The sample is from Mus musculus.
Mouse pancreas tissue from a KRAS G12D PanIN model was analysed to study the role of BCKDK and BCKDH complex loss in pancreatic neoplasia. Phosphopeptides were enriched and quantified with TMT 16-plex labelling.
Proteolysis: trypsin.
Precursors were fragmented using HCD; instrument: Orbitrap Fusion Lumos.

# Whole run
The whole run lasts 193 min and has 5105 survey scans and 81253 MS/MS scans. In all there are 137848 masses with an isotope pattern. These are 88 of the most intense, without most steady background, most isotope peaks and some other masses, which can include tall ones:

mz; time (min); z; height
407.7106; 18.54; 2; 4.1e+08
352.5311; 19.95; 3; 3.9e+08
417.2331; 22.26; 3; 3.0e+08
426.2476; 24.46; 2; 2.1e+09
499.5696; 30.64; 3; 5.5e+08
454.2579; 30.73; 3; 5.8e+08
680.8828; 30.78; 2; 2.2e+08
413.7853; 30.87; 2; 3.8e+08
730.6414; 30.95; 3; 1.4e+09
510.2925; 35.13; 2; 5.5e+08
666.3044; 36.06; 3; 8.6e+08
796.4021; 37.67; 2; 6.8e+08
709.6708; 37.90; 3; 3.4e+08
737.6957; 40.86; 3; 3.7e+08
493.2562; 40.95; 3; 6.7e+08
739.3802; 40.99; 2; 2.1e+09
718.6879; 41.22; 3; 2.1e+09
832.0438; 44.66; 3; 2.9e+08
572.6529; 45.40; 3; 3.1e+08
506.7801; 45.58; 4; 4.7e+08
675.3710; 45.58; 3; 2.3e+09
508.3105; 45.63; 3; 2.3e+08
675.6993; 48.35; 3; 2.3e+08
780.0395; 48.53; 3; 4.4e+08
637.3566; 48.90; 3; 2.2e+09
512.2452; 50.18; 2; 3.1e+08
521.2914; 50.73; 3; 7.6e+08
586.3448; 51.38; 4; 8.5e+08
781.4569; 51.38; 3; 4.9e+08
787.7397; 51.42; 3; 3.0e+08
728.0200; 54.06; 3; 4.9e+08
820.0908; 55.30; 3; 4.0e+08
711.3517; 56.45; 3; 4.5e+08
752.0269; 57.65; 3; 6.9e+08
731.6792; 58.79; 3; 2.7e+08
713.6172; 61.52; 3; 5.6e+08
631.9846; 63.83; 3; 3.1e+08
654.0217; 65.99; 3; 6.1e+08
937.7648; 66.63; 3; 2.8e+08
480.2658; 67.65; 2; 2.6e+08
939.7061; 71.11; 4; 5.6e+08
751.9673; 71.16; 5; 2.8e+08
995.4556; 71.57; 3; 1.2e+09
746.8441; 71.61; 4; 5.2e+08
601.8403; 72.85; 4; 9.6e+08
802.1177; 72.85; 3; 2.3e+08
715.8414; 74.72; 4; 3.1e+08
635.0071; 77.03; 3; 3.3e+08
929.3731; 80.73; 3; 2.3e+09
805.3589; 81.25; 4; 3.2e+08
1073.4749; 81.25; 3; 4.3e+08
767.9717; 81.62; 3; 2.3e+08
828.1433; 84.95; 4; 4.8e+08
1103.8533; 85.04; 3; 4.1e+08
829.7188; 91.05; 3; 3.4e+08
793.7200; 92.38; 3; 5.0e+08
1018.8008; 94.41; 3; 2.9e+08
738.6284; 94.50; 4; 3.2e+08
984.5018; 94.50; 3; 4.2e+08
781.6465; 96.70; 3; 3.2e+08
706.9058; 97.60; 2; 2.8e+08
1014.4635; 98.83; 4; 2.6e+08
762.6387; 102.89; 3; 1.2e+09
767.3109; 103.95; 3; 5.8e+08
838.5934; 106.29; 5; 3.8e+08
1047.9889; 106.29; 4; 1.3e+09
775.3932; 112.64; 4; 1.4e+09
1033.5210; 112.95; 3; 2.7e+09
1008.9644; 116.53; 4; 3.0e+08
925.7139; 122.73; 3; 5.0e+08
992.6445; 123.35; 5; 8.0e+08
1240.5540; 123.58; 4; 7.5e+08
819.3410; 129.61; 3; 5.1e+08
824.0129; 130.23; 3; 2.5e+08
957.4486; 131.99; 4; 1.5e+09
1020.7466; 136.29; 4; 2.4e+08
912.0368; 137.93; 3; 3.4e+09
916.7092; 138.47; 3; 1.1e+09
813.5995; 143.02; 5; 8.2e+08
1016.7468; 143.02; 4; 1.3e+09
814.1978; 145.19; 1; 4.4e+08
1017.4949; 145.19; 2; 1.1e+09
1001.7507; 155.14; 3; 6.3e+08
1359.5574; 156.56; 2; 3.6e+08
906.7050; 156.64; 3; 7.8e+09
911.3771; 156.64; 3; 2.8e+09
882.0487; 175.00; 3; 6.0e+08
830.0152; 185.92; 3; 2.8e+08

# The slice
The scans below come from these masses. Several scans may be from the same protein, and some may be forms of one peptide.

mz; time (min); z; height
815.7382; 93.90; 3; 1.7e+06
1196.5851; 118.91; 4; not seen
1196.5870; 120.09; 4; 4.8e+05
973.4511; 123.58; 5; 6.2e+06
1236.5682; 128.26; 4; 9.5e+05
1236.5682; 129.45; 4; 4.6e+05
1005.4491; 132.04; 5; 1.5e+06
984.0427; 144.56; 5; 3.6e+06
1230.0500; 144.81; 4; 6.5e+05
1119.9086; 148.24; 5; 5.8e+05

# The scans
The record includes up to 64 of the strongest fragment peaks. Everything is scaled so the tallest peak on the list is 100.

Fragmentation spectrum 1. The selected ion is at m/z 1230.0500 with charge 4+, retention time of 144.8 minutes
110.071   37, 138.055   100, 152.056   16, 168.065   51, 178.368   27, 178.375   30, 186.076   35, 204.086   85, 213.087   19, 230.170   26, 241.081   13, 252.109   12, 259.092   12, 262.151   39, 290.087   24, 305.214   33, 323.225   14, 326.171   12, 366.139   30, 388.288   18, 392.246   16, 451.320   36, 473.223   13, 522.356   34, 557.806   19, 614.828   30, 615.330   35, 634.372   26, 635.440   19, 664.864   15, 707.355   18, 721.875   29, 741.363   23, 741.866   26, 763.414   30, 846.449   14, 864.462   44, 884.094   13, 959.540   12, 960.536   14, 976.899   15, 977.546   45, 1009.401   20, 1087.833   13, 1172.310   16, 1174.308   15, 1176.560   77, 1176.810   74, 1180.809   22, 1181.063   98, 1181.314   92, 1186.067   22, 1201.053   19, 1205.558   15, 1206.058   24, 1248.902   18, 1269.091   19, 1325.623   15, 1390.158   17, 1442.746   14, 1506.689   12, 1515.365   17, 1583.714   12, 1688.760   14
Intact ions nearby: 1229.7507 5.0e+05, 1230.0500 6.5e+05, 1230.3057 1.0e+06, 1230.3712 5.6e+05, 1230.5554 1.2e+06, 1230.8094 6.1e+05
Ion assignments: 262.151 y2 +SR, 392.246 b1 +[+304.2071]-S, 634.372 b3 +LE, 763.414 b4 +E, 864.462 b5 +T, 977.546 b6 +L, 557.806 b7²⁺ +H, 614.828 b8²⁺ +N, 1442.746 b10 +VD, 721.875 b10²⁺, 1325.623 b20²⁺, 252.109 y4-NH3²⁺, 741.363 y10-H3PO4²⁺, 846.449 b5-H2O, 959.540 b6-H2O, 473.223 int LEET, 110.071 immonium H, 305.214 whole tag, 615.330 b8²⁺ isotope, 741.866 y10-H3PO4²⁺ isotope, 960.536 b6-H2O isotope
ID: [+304.2071]-SLEETLHNVDLSS[+79.9663]DDELPRDEEALEDS[+79.9663]AEEK[+304.2071]MEESR isolated at M+2
Est. probability: 50%
Alternatives: [+304.2071]-SLEETLHNVDLS[+79.9663]SDDELPRDEEALEDS[+79.9663]AEEK[+304.2071]MEESR isolated at M+2 (35%); other (15%)
These differ only in where the modification sits.
From: Caveolae-associated protein 2 (Cavin2, Q63918), if the peptide is right

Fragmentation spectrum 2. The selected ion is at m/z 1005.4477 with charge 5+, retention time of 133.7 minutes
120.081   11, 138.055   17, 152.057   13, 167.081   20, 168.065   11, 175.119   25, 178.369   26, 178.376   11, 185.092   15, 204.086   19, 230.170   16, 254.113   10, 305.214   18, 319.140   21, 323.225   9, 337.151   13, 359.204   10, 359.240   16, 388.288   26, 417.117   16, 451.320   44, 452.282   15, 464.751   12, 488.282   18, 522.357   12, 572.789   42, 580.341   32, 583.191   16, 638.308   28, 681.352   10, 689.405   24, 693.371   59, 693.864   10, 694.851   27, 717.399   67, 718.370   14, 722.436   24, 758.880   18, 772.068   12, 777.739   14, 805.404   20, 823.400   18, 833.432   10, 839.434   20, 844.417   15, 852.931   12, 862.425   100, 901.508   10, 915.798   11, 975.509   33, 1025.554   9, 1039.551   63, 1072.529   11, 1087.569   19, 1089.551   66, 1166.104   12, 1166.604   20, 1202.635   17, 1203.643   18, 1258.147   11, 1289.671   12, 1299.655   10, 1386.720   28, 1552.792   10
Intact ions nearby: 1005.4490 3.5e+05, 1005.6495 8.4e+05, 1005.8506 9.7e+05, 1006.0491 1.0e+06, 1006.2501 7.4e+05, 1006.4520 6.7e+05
Ion assignments: 175.119 y1 +R, 359.240 y3 +AI, 488.282 y4 +E, 718.370 y6 +TE, 805.404 y7 +S, 862.425 y8 +G, 975.509 y9 +L, 1089.551 y10 +N, 1202.635 y11 +L, 1289.671 y12 +S, 1386.720 y13 +P, 693.864 y13²⁺, 452.282 b1 +[+304.2071]-F, 580.341 b2 +Q, 717.399 b3 +H, 359.204 b3²⁺, 464.751 b5²⁺ +PN, 572.789 b7²⁺ +TD, 638.308 b8²⁺ +M, 694.851 b9²⁺ +L, 758.880 b10²⁺ +Q, 823.400 b11²⁺ +E, 1039.551 b12²⁺ +K[+304.2071], 693.371 b12³⁺, 844.417 y8-H2O, 1072.529 y10-NH3, 1552.792 y15-H3PO4, 1166.104 b15-H3PO4²⁺, 1258.147 b17-H3PO4²⁺, 689.405 a3, 167.081 int PS-H2O, 185.092 int PS, 120.081 immonium F, 305.214 whole tag, 1166.604 b15-H3PO4²⁺ isotope, 1203.643 y11 isotope
ID: [+304.2071]-FQHPNTDMLQEK[+304.2071]PSS[+79.9663]PSPMPS[+79.9663]S[+79.9663]TPS[+79.9663]PSLNLGSTEEAIR
Est. probability: 25%
Alternatives: [+304.2071]-FQHPNTDMLQEK[+304.2071]PSS[+79.9663]PS[+79.9663]PMPS[+79.9663]STPS[+79.9663]PSLNLGSTEEAIR (20%); [+304.2071]-FQHPNTDMLQEK[+304.2071]PSS[+79.9663]PS[+79.9663]PMPSS[+79.9663]TPS[+79.9663]PSLNLGSTEEAIR (15%); [+304.2071]-FQHPNTDMLQEK[+304.2071]PSSPS[+79.9663]PMPS[+79.9663]ST[+79.9663]PS[+79.9663]PSLNLGSTEEAIR (10%); other (30%)
These differ only in where the modification sits.
From: Caveolae-associated protein 2 (Cavin2, Q63918), if the peptide is right

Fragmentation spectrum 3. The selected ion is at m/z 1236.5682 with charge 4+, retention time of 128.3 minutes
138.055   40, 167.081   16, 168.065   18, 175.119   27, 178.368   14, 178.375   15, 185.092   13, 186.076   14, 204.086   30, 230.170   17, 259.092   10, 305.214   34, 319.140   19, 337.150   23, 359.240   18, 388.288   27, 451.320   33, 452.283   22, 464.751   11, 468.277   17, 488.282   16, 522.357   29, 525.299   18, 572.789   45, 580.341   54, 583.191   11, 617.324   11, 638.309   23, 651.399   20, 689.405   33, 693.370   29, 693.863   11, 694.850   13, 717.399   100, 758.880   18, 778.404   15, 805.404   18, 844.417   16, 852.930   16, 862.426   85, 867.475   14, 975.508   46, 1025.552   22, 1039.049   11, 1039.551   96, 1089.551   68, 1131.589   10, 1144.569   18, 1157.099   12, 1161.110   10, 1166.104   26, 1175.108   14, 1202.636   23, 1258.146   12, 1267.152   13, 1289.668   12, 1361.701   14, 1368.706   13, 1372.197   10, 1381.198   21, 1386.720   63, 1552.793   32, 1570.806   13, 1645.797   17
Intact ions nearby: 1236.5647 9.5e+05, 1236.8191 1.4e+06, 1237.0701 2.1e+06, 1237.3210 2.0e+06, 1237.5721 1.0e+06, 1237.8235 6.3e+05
Ion assignments: 175.119 y1 +R, 359.240 y3 +AI, 488.282 y4 +E, 617.324 y5 +E, 805.404 y7 +ST, 862.426 y8 +G, 975.508 y9 +L, 1089.551 y10 +N, 1202.636 y11 +L, 1289.668 y12 +S, 1386.720 y13 +P, 693.863 y13²⁺, 1570.806 y15 +PS, 452.283 b1 +[+304.2071]-F, 580.341 b2 +Q, 717.399 b3 +H, 464.751 b5²⁺ +PN, 1144.569 b7 +TD, 572.789 b7²⁺, 638.309 b8²⁺ +M, 694.850 b9²⁺ +L, 758.880 b10²⁺ +Q, 1645.797 b11 +E, 1039.551 b12²⁺ +K[+304.2071], 693.370 b12³⁺, 1131.589 b14²⁺ +PS, 844.417 y8-H2O, 1368.706 y13-H2O, 1552.793 y15-H2O, 1166.104 b15-H3PO4²⁺, 1258.146 b17-H3PO4²⁺, 1372.197 b19-H3PO4²⁺, 689.405 a3, 167.081 int PS-H2O, 185.092 int PS, 259.092 int EE, 525.299 int PSLNL, 305.214 whole tag
ID: [+304.2071]-FQHPNTDMLQEK[+304.2071]PSS[+79.9663]PSPMPS[+79.9663]ST[+79.9663]PSPSLNLGSTEEAIR
Est. probability: 15%
Alternatives: [+304.2071]-FQHPNTDMLQEK[+304.2071]PSS[+79.9663]PSPMPSS[+79.9663]T[+79.9663]PSPSLNLGSTEEAIR (10%); [+304.2071]-FQHPNTDMLQEK[+304.2071]PSSPS[+79.9663]PMPS[+79.9663]ST[+79.9663]PSPSLNLGSTEEAIR (10%); [+304.2071]-FQHPNTDMLQEK[+304.2071]PSSPSPMPS[+79.9663]ST[+79.9663]PS[+79.9663]PSLNLGSTEEAIR (10%); other (55%)
These differ only in where the modification sits.
From: Caveolae-associated protein 2 (Cavin2, Q63918), if the peptide is right

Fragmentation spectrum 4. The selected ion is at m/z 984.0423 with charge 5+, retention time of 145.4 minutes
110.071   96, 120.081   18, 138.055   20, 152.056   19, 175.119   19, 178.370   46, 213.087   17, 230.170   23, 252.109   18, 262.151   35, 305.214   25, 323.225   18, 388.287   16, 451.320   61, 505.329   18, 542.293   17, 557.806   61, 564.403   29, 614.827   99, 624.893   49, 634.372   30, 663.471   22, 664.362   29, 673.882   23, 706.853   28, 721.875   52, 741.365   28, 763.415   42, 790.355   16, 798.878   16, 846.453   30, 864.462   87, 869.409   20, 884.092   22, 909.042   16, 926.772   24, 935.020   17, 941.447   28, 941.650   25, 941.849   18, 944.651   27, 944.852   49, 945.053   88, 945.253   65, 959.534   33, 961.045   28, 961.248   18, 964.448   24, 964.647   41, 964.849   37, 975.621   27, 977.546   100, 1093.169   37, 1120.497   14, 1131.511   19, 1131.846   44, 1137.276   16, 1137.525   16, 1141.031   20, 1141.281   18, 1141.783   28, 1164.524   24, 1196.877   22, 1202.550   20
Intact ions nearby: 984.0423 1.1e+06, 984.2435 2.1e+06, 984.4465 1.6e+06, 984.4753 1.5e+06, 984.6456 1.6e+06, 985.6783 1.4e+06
Ion assignments: 175.119 y1 +R, 262.151 y2 +S, 542.293 y6²⁺, 706.853 y9²⁺ +AEE, 790.355 y10²⁺ +S[+79.9663], 505.329 b2 +[+304.2071]-SL, 634.372 b3 +E, 763.415 b4 +E, 864.462 b5 +T, 977.546 b6 +L, 557.806 b7²⁺ +H, 614.827 b8²⁺ +N, 664.362 b9²⁺ +V, 721.875 b10²⁺ +D, 252.109 y4-NH3²⁺, 741.365 y10-H3PO4²⁺, 798.878 y11-H3PO4²⁺, 846.453 b5-H2O, 959.534 b6-H2O, 110.071 immonium H, 305.214 whole tag
ID: [+304.2071]-SLEETLHNVDLSS[+79.9663]DDELPRDEEALEDS[+79.9663]AEEK[+304.2071]MEESR isolated at M+1
Est. probability: 50%
Alternatives: [+304.2071]-SLEETLHNVDLS[+79.9663]SDDELPRDEEALEDS[+79.9663]AEEK[+304.2071]MEESR isolated at M+1 (35%); other (15%)
These differ only in where the modification sits.
From: Caveolae-associated protein 2 (Cavin2, Q63918)

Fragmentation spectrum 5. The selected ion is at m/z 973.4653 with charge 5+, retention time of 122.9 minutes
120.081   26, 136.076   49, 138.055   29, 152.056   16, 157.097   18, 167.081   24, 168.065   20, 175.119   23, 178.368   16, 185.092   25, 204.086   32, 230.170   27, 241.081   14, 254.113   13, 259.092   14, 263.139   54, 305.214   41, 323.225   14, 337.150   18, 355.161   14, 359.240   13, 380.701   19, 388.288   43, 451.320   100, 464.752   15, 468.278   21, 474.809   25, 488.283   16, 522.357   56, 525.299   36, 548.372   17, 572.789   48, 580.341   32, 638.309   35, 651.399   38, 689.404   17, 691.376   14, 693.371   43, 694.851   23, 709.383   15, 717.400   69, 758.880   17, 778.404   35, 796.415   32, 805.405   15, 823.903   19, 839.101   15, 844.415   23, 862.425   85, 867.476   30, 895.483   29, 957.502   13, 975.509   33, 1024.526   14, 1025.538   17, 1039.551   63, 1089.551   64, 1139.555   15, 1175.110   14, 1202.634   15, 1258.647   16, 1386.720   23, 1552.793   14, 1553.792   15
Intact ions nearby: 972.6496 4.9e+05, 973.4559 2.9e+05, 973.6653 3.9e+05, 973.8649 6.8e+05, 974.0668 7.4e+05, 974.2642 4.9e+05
Ion assignments: 175.119 y1 +R, 359.240 y3 +AI, 488.283 y4 +E, 805.405 y7 +STE, 862.425 y8 +G, 975.509 y9 +L, 1089.551 y10 +N, 1202.634 y11 +L, 1386.720 y13 +PS, 580.341 b2 +[+304.2071]-FQ, 717.400 b3 +H, 464.752 b5²⁺ +PN, 572.789 b7²⁺ +TD, 638.309 b8²⁺ +M, 694.851 b9²⁺ +L, 758.880 b10²⁺ +Q, 1039.551 b12²⁺ +EK[+304.2071], 693.371 b12³⁺, 1175.110 b15²⁺ +PSS, 844.415 y8-H2O, 957.502 y9-H2O, 1552.793 y15-H3PO4, 689.404 a3, 157.097 int PS-CO, 167.081 int PS-H2O, 185.092 int PS, 241.081 int EE-H2O, 259.092 int EE, 525.299 int PSLNL, 120.081 immonium F, 305.214 whole tag, 1553.792 y15-H3PO4 isotope
ID: [+304.2071]-FQHPNTDMLQEK[+304.2071]PSSPS[+79.9663]PMPSSTPS[+79.9663]PSLNLGSTEEAIR
Est. probability: 40%
Alternatives: [+304.2071]-FQHPNTDMLQEK[+304.2071]PSSPSPMPSST[+79.9663]PS[+79.9663]PSLNLGSTEEAIR (15%); [+304.2071]-FQHPNTDMLQEK[+304.2071]PSSPSPMPS[+79.9663]STPS[+79.9663]PSLNLGSTEEAIR (10%); [+304.2071]-FQHPNTDMLQEK[+304.2071]PSSPSPMPSS[+79.9663]TPS[+79.9663]PSLNLGSTEEAIR (10%); other (25%)
These differ only in where the modification sits.
From: Caveolae-associated protein 2 (Cavin2, Q63918), if the peptide is right

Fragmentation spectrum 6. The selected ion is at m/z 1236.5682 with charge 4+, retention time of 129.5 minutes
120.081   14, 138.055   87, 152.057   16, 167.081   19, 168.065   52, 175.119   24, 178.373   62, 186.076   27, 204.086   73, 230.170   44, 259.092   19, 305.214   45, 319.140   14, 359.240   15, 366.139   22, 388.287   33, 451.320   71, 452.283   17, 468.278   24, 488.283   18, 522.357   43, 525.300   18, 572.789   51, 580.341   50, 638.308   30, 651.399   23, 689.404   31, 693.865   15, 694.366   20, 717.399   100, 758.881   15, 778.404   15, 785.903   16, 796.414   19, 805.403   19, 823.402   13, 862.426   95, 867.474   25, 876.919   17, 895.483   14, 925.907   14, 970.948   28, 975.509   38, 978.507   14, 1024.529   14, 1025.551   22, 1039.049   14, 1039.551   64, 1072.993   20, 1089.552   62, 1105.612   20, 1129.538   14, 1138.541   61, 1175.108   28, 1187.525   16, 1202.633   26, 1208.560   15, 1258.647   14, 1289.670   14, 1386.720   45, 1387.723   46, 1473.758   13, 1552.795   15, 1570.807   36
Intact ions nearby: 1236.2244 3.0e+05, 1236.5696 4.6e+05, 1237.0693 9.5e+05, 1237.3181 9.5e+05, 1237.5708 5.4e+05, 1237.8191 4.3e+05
Ion assignments: 175.119 y1 +R, 359.240 y3 +AI, 488.283 y4 +E, 805.403 y7 +STE, 862.426 y8 +G, 975.509 y9 +L, 1089.552 y10 +N, 1202.633 y11 +L, 1289.670 y12 +S, 1386.720 y13 +P, 693.865 y13²⁺, 1473.758 y14 +S, 1570.807 y15 +P, 785.903 y15²⁺, 452.283 b1 +[+304.2071]-F, 580.341 b2 +Q, 717.399 b3 +H, 572.789 b7²⁺, 638.308 b8²⁺ +M, 758.881 b10²⁺ +LQ, 823.402 b11²⁺ +E, 1039.551 b12²⁺ +K[+304.2071], 1175.108 b15²⁺ +PSS, 1552.795 y15-H2O, 689.404 a3, 259.092 int EE, 525.300 int PSLNL, 120.081 immonium F, 305.214 whole tag, 694.366 y13²⁺ isotope, 1387.723 y13 isotope
ID: [+304.2071]-FQHPNTDMLQEK[+304.2071]PSSPS[+79.9663]PMPS[+79.9663]ST[+79.9663]PSPSLNLGSTEEAIR
Est. probability: 35%
Alternatives: [+304.2071]-FQHPNTDMLQEK[+304.2071]PSSPS[+79.9663]PMPSS[+79.9663]T[+79.9663]PSPSLNLGSTEEAIR (20%); [+304.2071]-FQHPNTDMLQEK[+304.2071]PSSPS[+79.9663]PMPS[+79.9663]S[+79.9663]TPSPSLNLGSTEEAIR (15%); [+304.2071]-FQHPNTDMLQEK[+304.2071]PSS[+79.9663]PSPMPS[+79.9663]ST[+79.9663]PSPSLNLGSTEEAIR (10%); other (20%)
These differ only in where the modification sits.
From: Caveolae-associated protein 2 (Cavin2, Q63918), if the peptide is right

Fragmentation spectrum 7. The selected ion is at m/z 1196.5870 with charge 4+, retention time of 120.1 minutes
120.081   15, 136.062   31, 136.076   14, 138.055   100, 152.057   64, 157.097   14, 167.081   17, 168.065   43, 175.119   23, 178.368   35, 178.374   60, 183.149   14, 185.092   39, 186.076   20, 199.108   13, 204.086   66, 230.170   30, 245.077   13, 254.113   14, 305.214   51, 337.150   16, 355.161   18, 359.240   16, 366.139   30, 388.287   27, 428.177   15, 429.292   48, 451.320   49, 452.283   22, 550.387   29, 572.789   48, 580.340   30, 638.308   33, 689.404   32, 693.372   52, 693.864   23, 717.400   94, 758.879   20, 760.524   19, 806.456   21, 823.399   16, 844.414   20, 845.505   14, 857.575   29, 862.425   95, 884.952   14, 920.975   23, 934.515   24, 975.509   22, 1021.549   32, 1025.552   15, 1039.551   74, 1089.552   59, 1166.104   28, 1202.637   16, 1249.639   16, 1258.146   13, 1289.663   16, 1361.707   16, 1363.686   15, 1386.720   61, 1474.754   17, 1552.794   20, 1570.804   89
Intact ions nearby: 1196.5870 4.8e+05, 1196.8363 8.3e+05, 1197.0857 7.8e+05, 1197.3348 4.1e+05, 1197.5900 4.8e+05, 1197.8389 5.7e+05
Ion assignments: 175.119 y1 +R, 359.240 y3 +AI, 862.425 y8, 975.509 y9 +L, 1089.552 y10 +N, 1202.637 y11 +L, 1289.663 y12 +S, 1386.720 y13 +P, 693.864 y13²⁺, 1570.804 y15 +PS, 452.283 b1 +[+304.2071]-F, 580.340 b2 +Q, 717.400 b3 +H, 572.789 b7²⁺, 638.308 b8²⁺ +M, 758.879 b10²⁺ +LQ, 823.399 b11²⁺ +E, 1039.551 b12²⁺ +K[+304.2071], 693.372 b12³⁺, 844.414 y8-H2O, 1552.794 y15-H2O, 1166.104 b15-H3PO4²⁺, 1258.146 b17-H3PO4²⁺, 689.404 a3, 157.097 int PS-CO, 167.081 int PS-H2O, 185.092 int PS, 199.108 int TP, 428.177 int PNTD, 120.081 immonium F, 305.214 whole tag
ID: [+304.2071]-FQHPNTDMLQEK[+304.2071]PSS[+79.9663]PSPMPSSTPSPSLNLGSTEEAIR
Est. probability: 65%
Alternatives: [+304.2071]-FQHPNTDMLQEK[+304.2071]PS[+79.9663]SPSPMPSSTPSPSLNLGSTEEAIR (15%); [+304.2071]-FQHPNTDMLQEK[+304.2071]PSSPS[+79.9663]PMPSSTPSPSLNLGSTEEAIR (10%)
These differ only in where the modification sits.
From: Caveolae-associated protein 2 (Cavin2, Q63918)

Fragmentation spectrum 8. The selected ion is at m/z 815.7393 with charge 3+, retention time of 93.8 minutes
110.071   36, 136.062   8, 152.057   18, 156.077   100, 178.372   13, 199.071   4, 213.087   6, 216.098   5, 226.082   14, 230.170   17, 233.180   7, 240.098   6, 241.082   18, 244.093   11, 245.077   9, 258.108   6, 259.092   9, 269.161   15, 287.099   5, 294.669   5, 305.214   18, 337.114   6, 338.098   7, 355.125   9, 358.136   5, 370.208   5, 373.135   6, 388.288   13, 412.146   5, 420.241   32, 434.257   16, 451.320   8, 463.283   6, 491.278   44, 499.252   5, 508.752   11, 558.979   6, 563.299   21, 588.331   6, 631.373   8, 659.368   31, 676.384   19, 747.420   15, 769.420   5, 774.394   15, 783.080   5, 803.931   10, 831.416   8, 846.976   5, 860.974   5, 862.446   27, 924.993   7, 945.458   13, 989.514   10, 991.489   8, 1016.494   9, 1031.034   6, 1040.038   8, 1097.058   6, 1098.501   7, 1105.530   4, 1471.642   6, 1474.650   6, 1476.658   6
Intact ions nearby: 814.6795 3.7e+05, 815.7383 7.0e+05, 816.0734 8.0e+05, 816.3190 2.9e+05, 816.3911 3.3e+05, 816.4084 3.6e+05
Ion assignments: 156.077 y1 +H, 269.161 y2 +L, 370.208 y3 +T, 499.252 y4 +E, 434.257 b1 +[+304.2071]-E, 563.299 b2 +E, 676.384 b3 +L, 747.420 b4 +A, 862.446 b5 +D, 991.489 b6 +E, 1105.530 b7 +N, 769.420 b8²⁺ +K[+304.2071], 803.931 b9-H3PO4²⁺, 924.993 b11-H3PO4²⁺, 989.514 b12-H3PO4²⁺, 1040.038 b13-H3PO4²⁺, 783.080 precursor-H3PO4³⁺, 216.098 int EN-CO, 226.082 int EN-H2O, 241.082 int EE-H2O, 244.093 int EN, 245.077 int DE, 259.092 int EE, 110.071 immonium H, 305.214 whole tag
ID: [+304.2071]-EELADENK[+304.2071]S[+79.9663]LEETLH
Est. probability: 99%
From: Caveolae-associated protein 2 (Cavin2, Q63918)

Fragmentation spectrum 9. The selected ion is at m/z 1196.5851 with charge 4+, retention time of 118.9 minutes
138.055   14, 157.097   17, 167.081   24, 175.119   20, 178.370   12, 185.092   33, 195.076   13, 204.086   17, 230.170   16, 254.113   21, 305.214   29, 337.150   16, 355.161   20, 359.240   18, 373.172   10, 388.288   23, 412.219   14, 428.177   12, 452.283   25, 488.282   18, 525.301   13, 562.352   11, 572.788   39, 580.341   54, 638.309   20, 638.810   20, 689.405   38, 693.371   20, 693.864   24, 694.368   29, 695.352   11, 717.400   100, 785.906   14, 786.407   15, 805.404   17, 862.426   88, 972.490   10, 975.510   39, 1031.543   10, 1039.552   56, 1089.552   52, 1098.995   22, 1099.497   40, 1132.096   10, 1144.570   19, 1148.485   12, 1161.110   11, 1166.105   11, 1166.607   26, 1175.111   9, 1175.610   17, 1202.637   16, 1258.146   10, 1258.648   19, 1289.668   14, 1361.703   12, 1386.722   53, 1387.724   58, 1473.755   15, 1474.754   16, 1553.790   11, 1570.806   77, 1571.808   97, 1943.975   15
Ion assignments: 175.119 y1 +R, 359.240 y3 +AI, 488.282 y4 +E, 805.404 y7 +STE, 862.426 y8 +G, 975.510 y9 +L, 1089.552 y10 +N, 1202.637 y11 +L, 1289.668 y12 +S, 1386.722 y13 +P, 693.864 y13²⁺, 1473.755 y14 +S, 1570.806 y15 +P, 785.906 y15²⁺, 452.283 b1 +[+304.2071]-F, 580.341 b2 +Q, 717.400 b3 +H, 1144.570 b7, 572.788 b7²⁺, 638.309 b8²⁺ +M, 1039.552 b12²⁺, 693.371 b12³⁺, 1553.790 y15-NH3, 1166.105 b15-H3PO4²⁺, 1258.146 b17-H3PO4²⁺, 689.405 a3, 157.097 int PS-CO, 167.081 int PS-H2O, 185.092 int PS, 373.172 int PSST, 412.219 int PSLN, 428.177 int PNTD, 525.301 int PSLNL, 562.352 int EK[+304.2071], 305.214 whole tag, 638.810 b8²⁺ isotope, 694.368 y13²⁺ isotope, 786.407 y15²⁺ isotope, 1166.607 b15-H3PO4²⁺ isotope, 1258.648 b17-H3PO4²⁺ isotope, 1387.724 y13 isotope, 1474.754 y14 isotope, 1571.808 y15 isotope
ID: [+304.2071]-FQHPNTDMLQEK[+304.2071]PSS[+79.9663]PSPMPSSTPSPSLNLGSTEEAIR
Est. probability: 45%
Alternatives: [+304.2071]-FQHPNTDMLQEK[+304.2071]PSSPS[+79.9663]PMPSSTPSPSLNLGSTEEAIR (35%); [+304.2071]-FQHPNTDMLQEK[+304.2071]PS[+79.9663]SPSPMPSSTPSPSLNLGSTEEAIR (10%)
These differ only in where the modification sits.
From: Caveolae-associated protein 2 (Cavin2, Q63918)

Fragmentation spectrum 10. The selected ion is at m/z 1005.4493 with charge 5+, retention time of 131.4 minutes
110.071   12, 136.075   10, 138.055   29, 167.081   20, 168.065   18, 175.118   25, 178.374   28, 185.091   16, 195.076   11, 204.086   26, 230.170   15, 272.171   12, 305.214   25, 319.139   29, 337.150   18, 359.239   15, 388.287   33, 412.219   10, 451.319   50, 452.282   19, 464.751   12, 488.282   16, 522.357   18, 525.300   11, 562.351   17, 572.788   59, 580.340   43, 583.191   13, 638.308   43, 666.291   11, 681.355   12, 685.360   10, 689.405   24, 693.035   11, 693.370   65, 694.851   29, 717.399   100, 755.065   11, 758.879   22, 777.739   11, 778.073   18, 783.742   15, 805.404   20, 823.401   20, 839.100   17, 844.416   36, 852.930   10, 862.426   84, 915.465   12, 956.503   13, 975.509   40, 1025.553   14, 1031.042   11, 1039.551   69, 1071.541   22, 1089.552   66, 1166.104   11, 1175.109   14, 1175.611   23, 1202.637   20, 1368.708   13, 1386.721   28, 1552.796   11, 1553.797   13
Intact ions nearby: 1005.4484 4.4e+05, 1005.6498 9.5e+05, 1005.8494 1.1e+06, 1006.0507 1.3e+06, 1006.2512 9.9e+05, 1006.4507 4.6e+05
Ion assignments: 175.118 y1 +R, 359.239 y3 +AI, 488.282 y4 +E, 805.404 y7 +STE, 862.426 y8 +G, 975.509 y9 +L, 1089.552 y10 +N, 1202.637 y11 +L, 1386.721 y13 +PS, 452.282 b1 +[+304.2071]-F, 580.340 b2 +Q, 717.399 b3 +H, 464.751 b5²⁺ +PN, 572.788 b7²⁺ +TD, 638.308 b8²⁺ +M, 694.851 b9²⁺ +L, 758.879 b10²⁺ +Q, 823.401 b11²⁺ +E, 1039.551 b12²⁺ +K[+304.2071], 693.370 b12³⁺, 844.416 y8-H2O, 1071.541 y10-H2O, 1368.708 y13-H2O, 1552.796 y15-H3PO4, 1031.042 b12-NH3²⁺, 1166.104 b15-H3PO4²⁺, 689.405 a3, 167.081 int PS-H2O, 185.091 int PS, 412.219 int PSLN, 525.300 int PSLNL, 562.351 int EK[+304.2071], 110.071 immonium H, 305.214 whole tag, 1553.797 y15-H3PO4 isotope
ID: [+304.2071]-FQHPNTDMLQEK[+304.2071]PSS[+79.9663]PS[+79.9663]PMPS[+79.9663]STPS[+79.9663]PSLNLGSTEEAIR
Est. probability: 20%
Alternatives: [+304.2071]-FQHPNTDMLQEK[+304.2071]PSS[+79.9663]PS[+79.9663]PMPSS[+79.9663]TPS[+79.9663]PSLNLGSTEEAIR (20%); [+304.2071]-FQHPNTDMLQEK[+304.2071]PSSPS[+79.9663]PMPS[+79.9663]ST[+79.9663]PS[+79.9663]PSLNLGSTEEAIR (15%); [+304.2071]-FQHPNTDMLQEK[+304.2071]PSSPS[+79.9663]PMPSS[+79.9663]T[+79.9663]PS[+79.9663]PSLNLGSTEEAIR (15%); other (30%)
These differ only in where the modification sits.
From: Caveolae-associated protein 2 (Cavin2, Q63918), if the peptide is right

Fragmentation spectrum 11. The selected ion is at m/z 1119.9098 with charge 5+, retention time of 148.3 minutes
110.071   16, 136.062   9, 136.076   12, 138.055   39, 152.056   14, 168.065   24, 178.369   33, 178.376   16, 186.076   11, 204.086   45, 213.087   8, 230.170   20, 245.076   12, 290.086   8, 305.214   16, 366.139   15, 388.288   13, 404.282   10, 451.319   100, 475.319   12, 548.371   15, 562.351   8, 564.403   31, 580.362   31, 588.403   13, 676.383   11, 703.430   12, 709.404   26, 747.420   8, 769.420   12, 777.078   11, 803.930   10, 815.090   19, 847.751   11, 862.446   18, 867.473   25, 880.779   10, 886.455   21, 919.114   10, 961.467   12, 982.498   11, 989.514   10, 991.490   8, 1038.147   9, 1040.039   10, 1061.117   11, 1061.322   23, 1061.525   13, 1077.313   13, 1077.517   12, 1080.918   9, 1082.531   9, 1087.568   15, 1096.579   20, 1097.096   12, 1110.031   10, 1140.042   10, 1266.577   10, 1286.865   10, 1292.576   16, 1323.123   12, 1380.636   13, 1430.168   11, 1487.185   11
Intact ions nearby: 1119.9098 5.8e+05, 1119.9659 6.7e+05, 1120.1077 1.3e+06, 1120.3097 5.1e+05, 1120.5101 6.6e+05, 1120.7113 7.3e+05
Relative to scan 8, this peptide measures about 3150.32 Da heavier. Recurring here: that scan's b3, b4, b5, b6 and b8²⁺.
Ion assignments: 451.319 y1 +K[+304.2071], 580.362 y2 +E, 709.404 y3 +E, 867.473 y5 +SA, 982.498 y6 +D, 961.467 y14²⁺, 1082.531 y16²⁺ +EL, 1140.042 y17²⁺ +D, 676.383 b3 +[+304.2071]-EEL, 747.420 b4 +A, 862.446 b5 +D, 991.490 b6 +E, 769.420 b8²⁺ +NK[+304.2071], 847.751 b16³⁺, 880.779 b17³⁺ +V, 919.114 b18³⁺ +D, 562.351 y2-H2O, 803.930 b9-H3PO4²⁺, 989.514 b12-H3PO4²⁺, 1040.039 b13-H3PO4²⁺, 1096.579 b14-H3PO4²⁺, 110.071 immonium H, 305.214 whole tag
ID: [+304.2071]-EELADENK[+304.2071]S[+79.9663]LEETLHNVDLS[+79.9663]S[+79.9663]DDELPRDEEALEDSAEEK[+304.2071]
Est. probability: 95%
From: Caveolae-associated protein 2 (Cavin2, Q63918)

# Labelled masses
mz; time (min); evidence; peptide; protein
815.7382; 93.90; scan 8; [+304.2071]-EELADENK[+304.2071]S[+79.9663]LEETLH; Cavin2
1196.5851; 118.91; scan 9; [+304.2071]-FQHPNTDMLQEK[+304.2071]PSS[+79.9663]PSPMPSSTPSPSLNLGSTEEAIR (site uncertain); Cavin2
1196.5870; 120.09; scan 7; [+304.2071]-FQHPNTDMLQEK[+304.2071]PSS[+79.9663]PSPMPSSTPSPSLNLGSTEEAIR (site uncertain); Cavin2
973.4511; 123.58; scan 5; [+304.2071]-FQHPNTDMLQEK[+304.2071]PSSPS[+79.9663]PMPSSTPS[+79.9663]PSLNLGSTEEAIR (only a guess); Cavin2, if the peptide is right
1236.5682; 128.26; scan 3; [+304.2071]-FQHPNTDMLQEK[+304.2071]PSS[+79.9663]PSPMPS[+79.9663]ST[+79.9663]PSPSLNLGSTEEAIR (only a guess); Cavin2, if the peptide is right
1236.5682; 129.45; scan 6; [+304.2071]-FQHPNTDMLQEK[+304.2071]PSSPS[+79.9663]PMPS[+79.9663]ST[+79.9663]PSPSLNLGSTEEAIR (only a guess); Cavin2, if the peptide is right
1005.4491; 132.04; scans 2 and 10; [+304.2071]-FQHPNTDMLQEK[+304.2071]PSS[+79.9663]PSPMPS[+79.9663]S[+79.9663]TPS[+79.9663]PSLNLGSTEEAIR (only a guess); Cavin2, if the peptide is right
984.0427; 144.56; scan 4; [+304.2071]-SLEETLHNVDLSS[+79.9663]DDELPRDEEALEDS[+79.9663]AEEK[+304.2071]MEESR isolated at M+1 (site uncertain); Cavin2
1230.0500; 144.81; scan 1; [+304.2071]-SLEETLHNVDLSS[+79.9663]DDELPRDEEALEDS[+79.9663]AEEK[+304.2071]MEESR isolated at M+2 (only a guess); Cavin2, if the peptide is right
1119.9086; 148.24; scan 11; [+304.2071]-EELADENK[+304.2071]S[+79.9663]LEETLHNVDLS[+79.9663]S[+79.9663]DDELPRDEEALEDSAEEK[+304.2071]; Cavin2

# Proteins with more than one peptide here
- Scans 4, 7, 8, 9 and 11: 4 peptides of Caveolae-associated protein 2 (Cavin2, Q63918). These scans cover residues 11-48 and 184-227 of its 418 residues. Scans 1, 2, 3, 5, 6 and 10 may belong here too.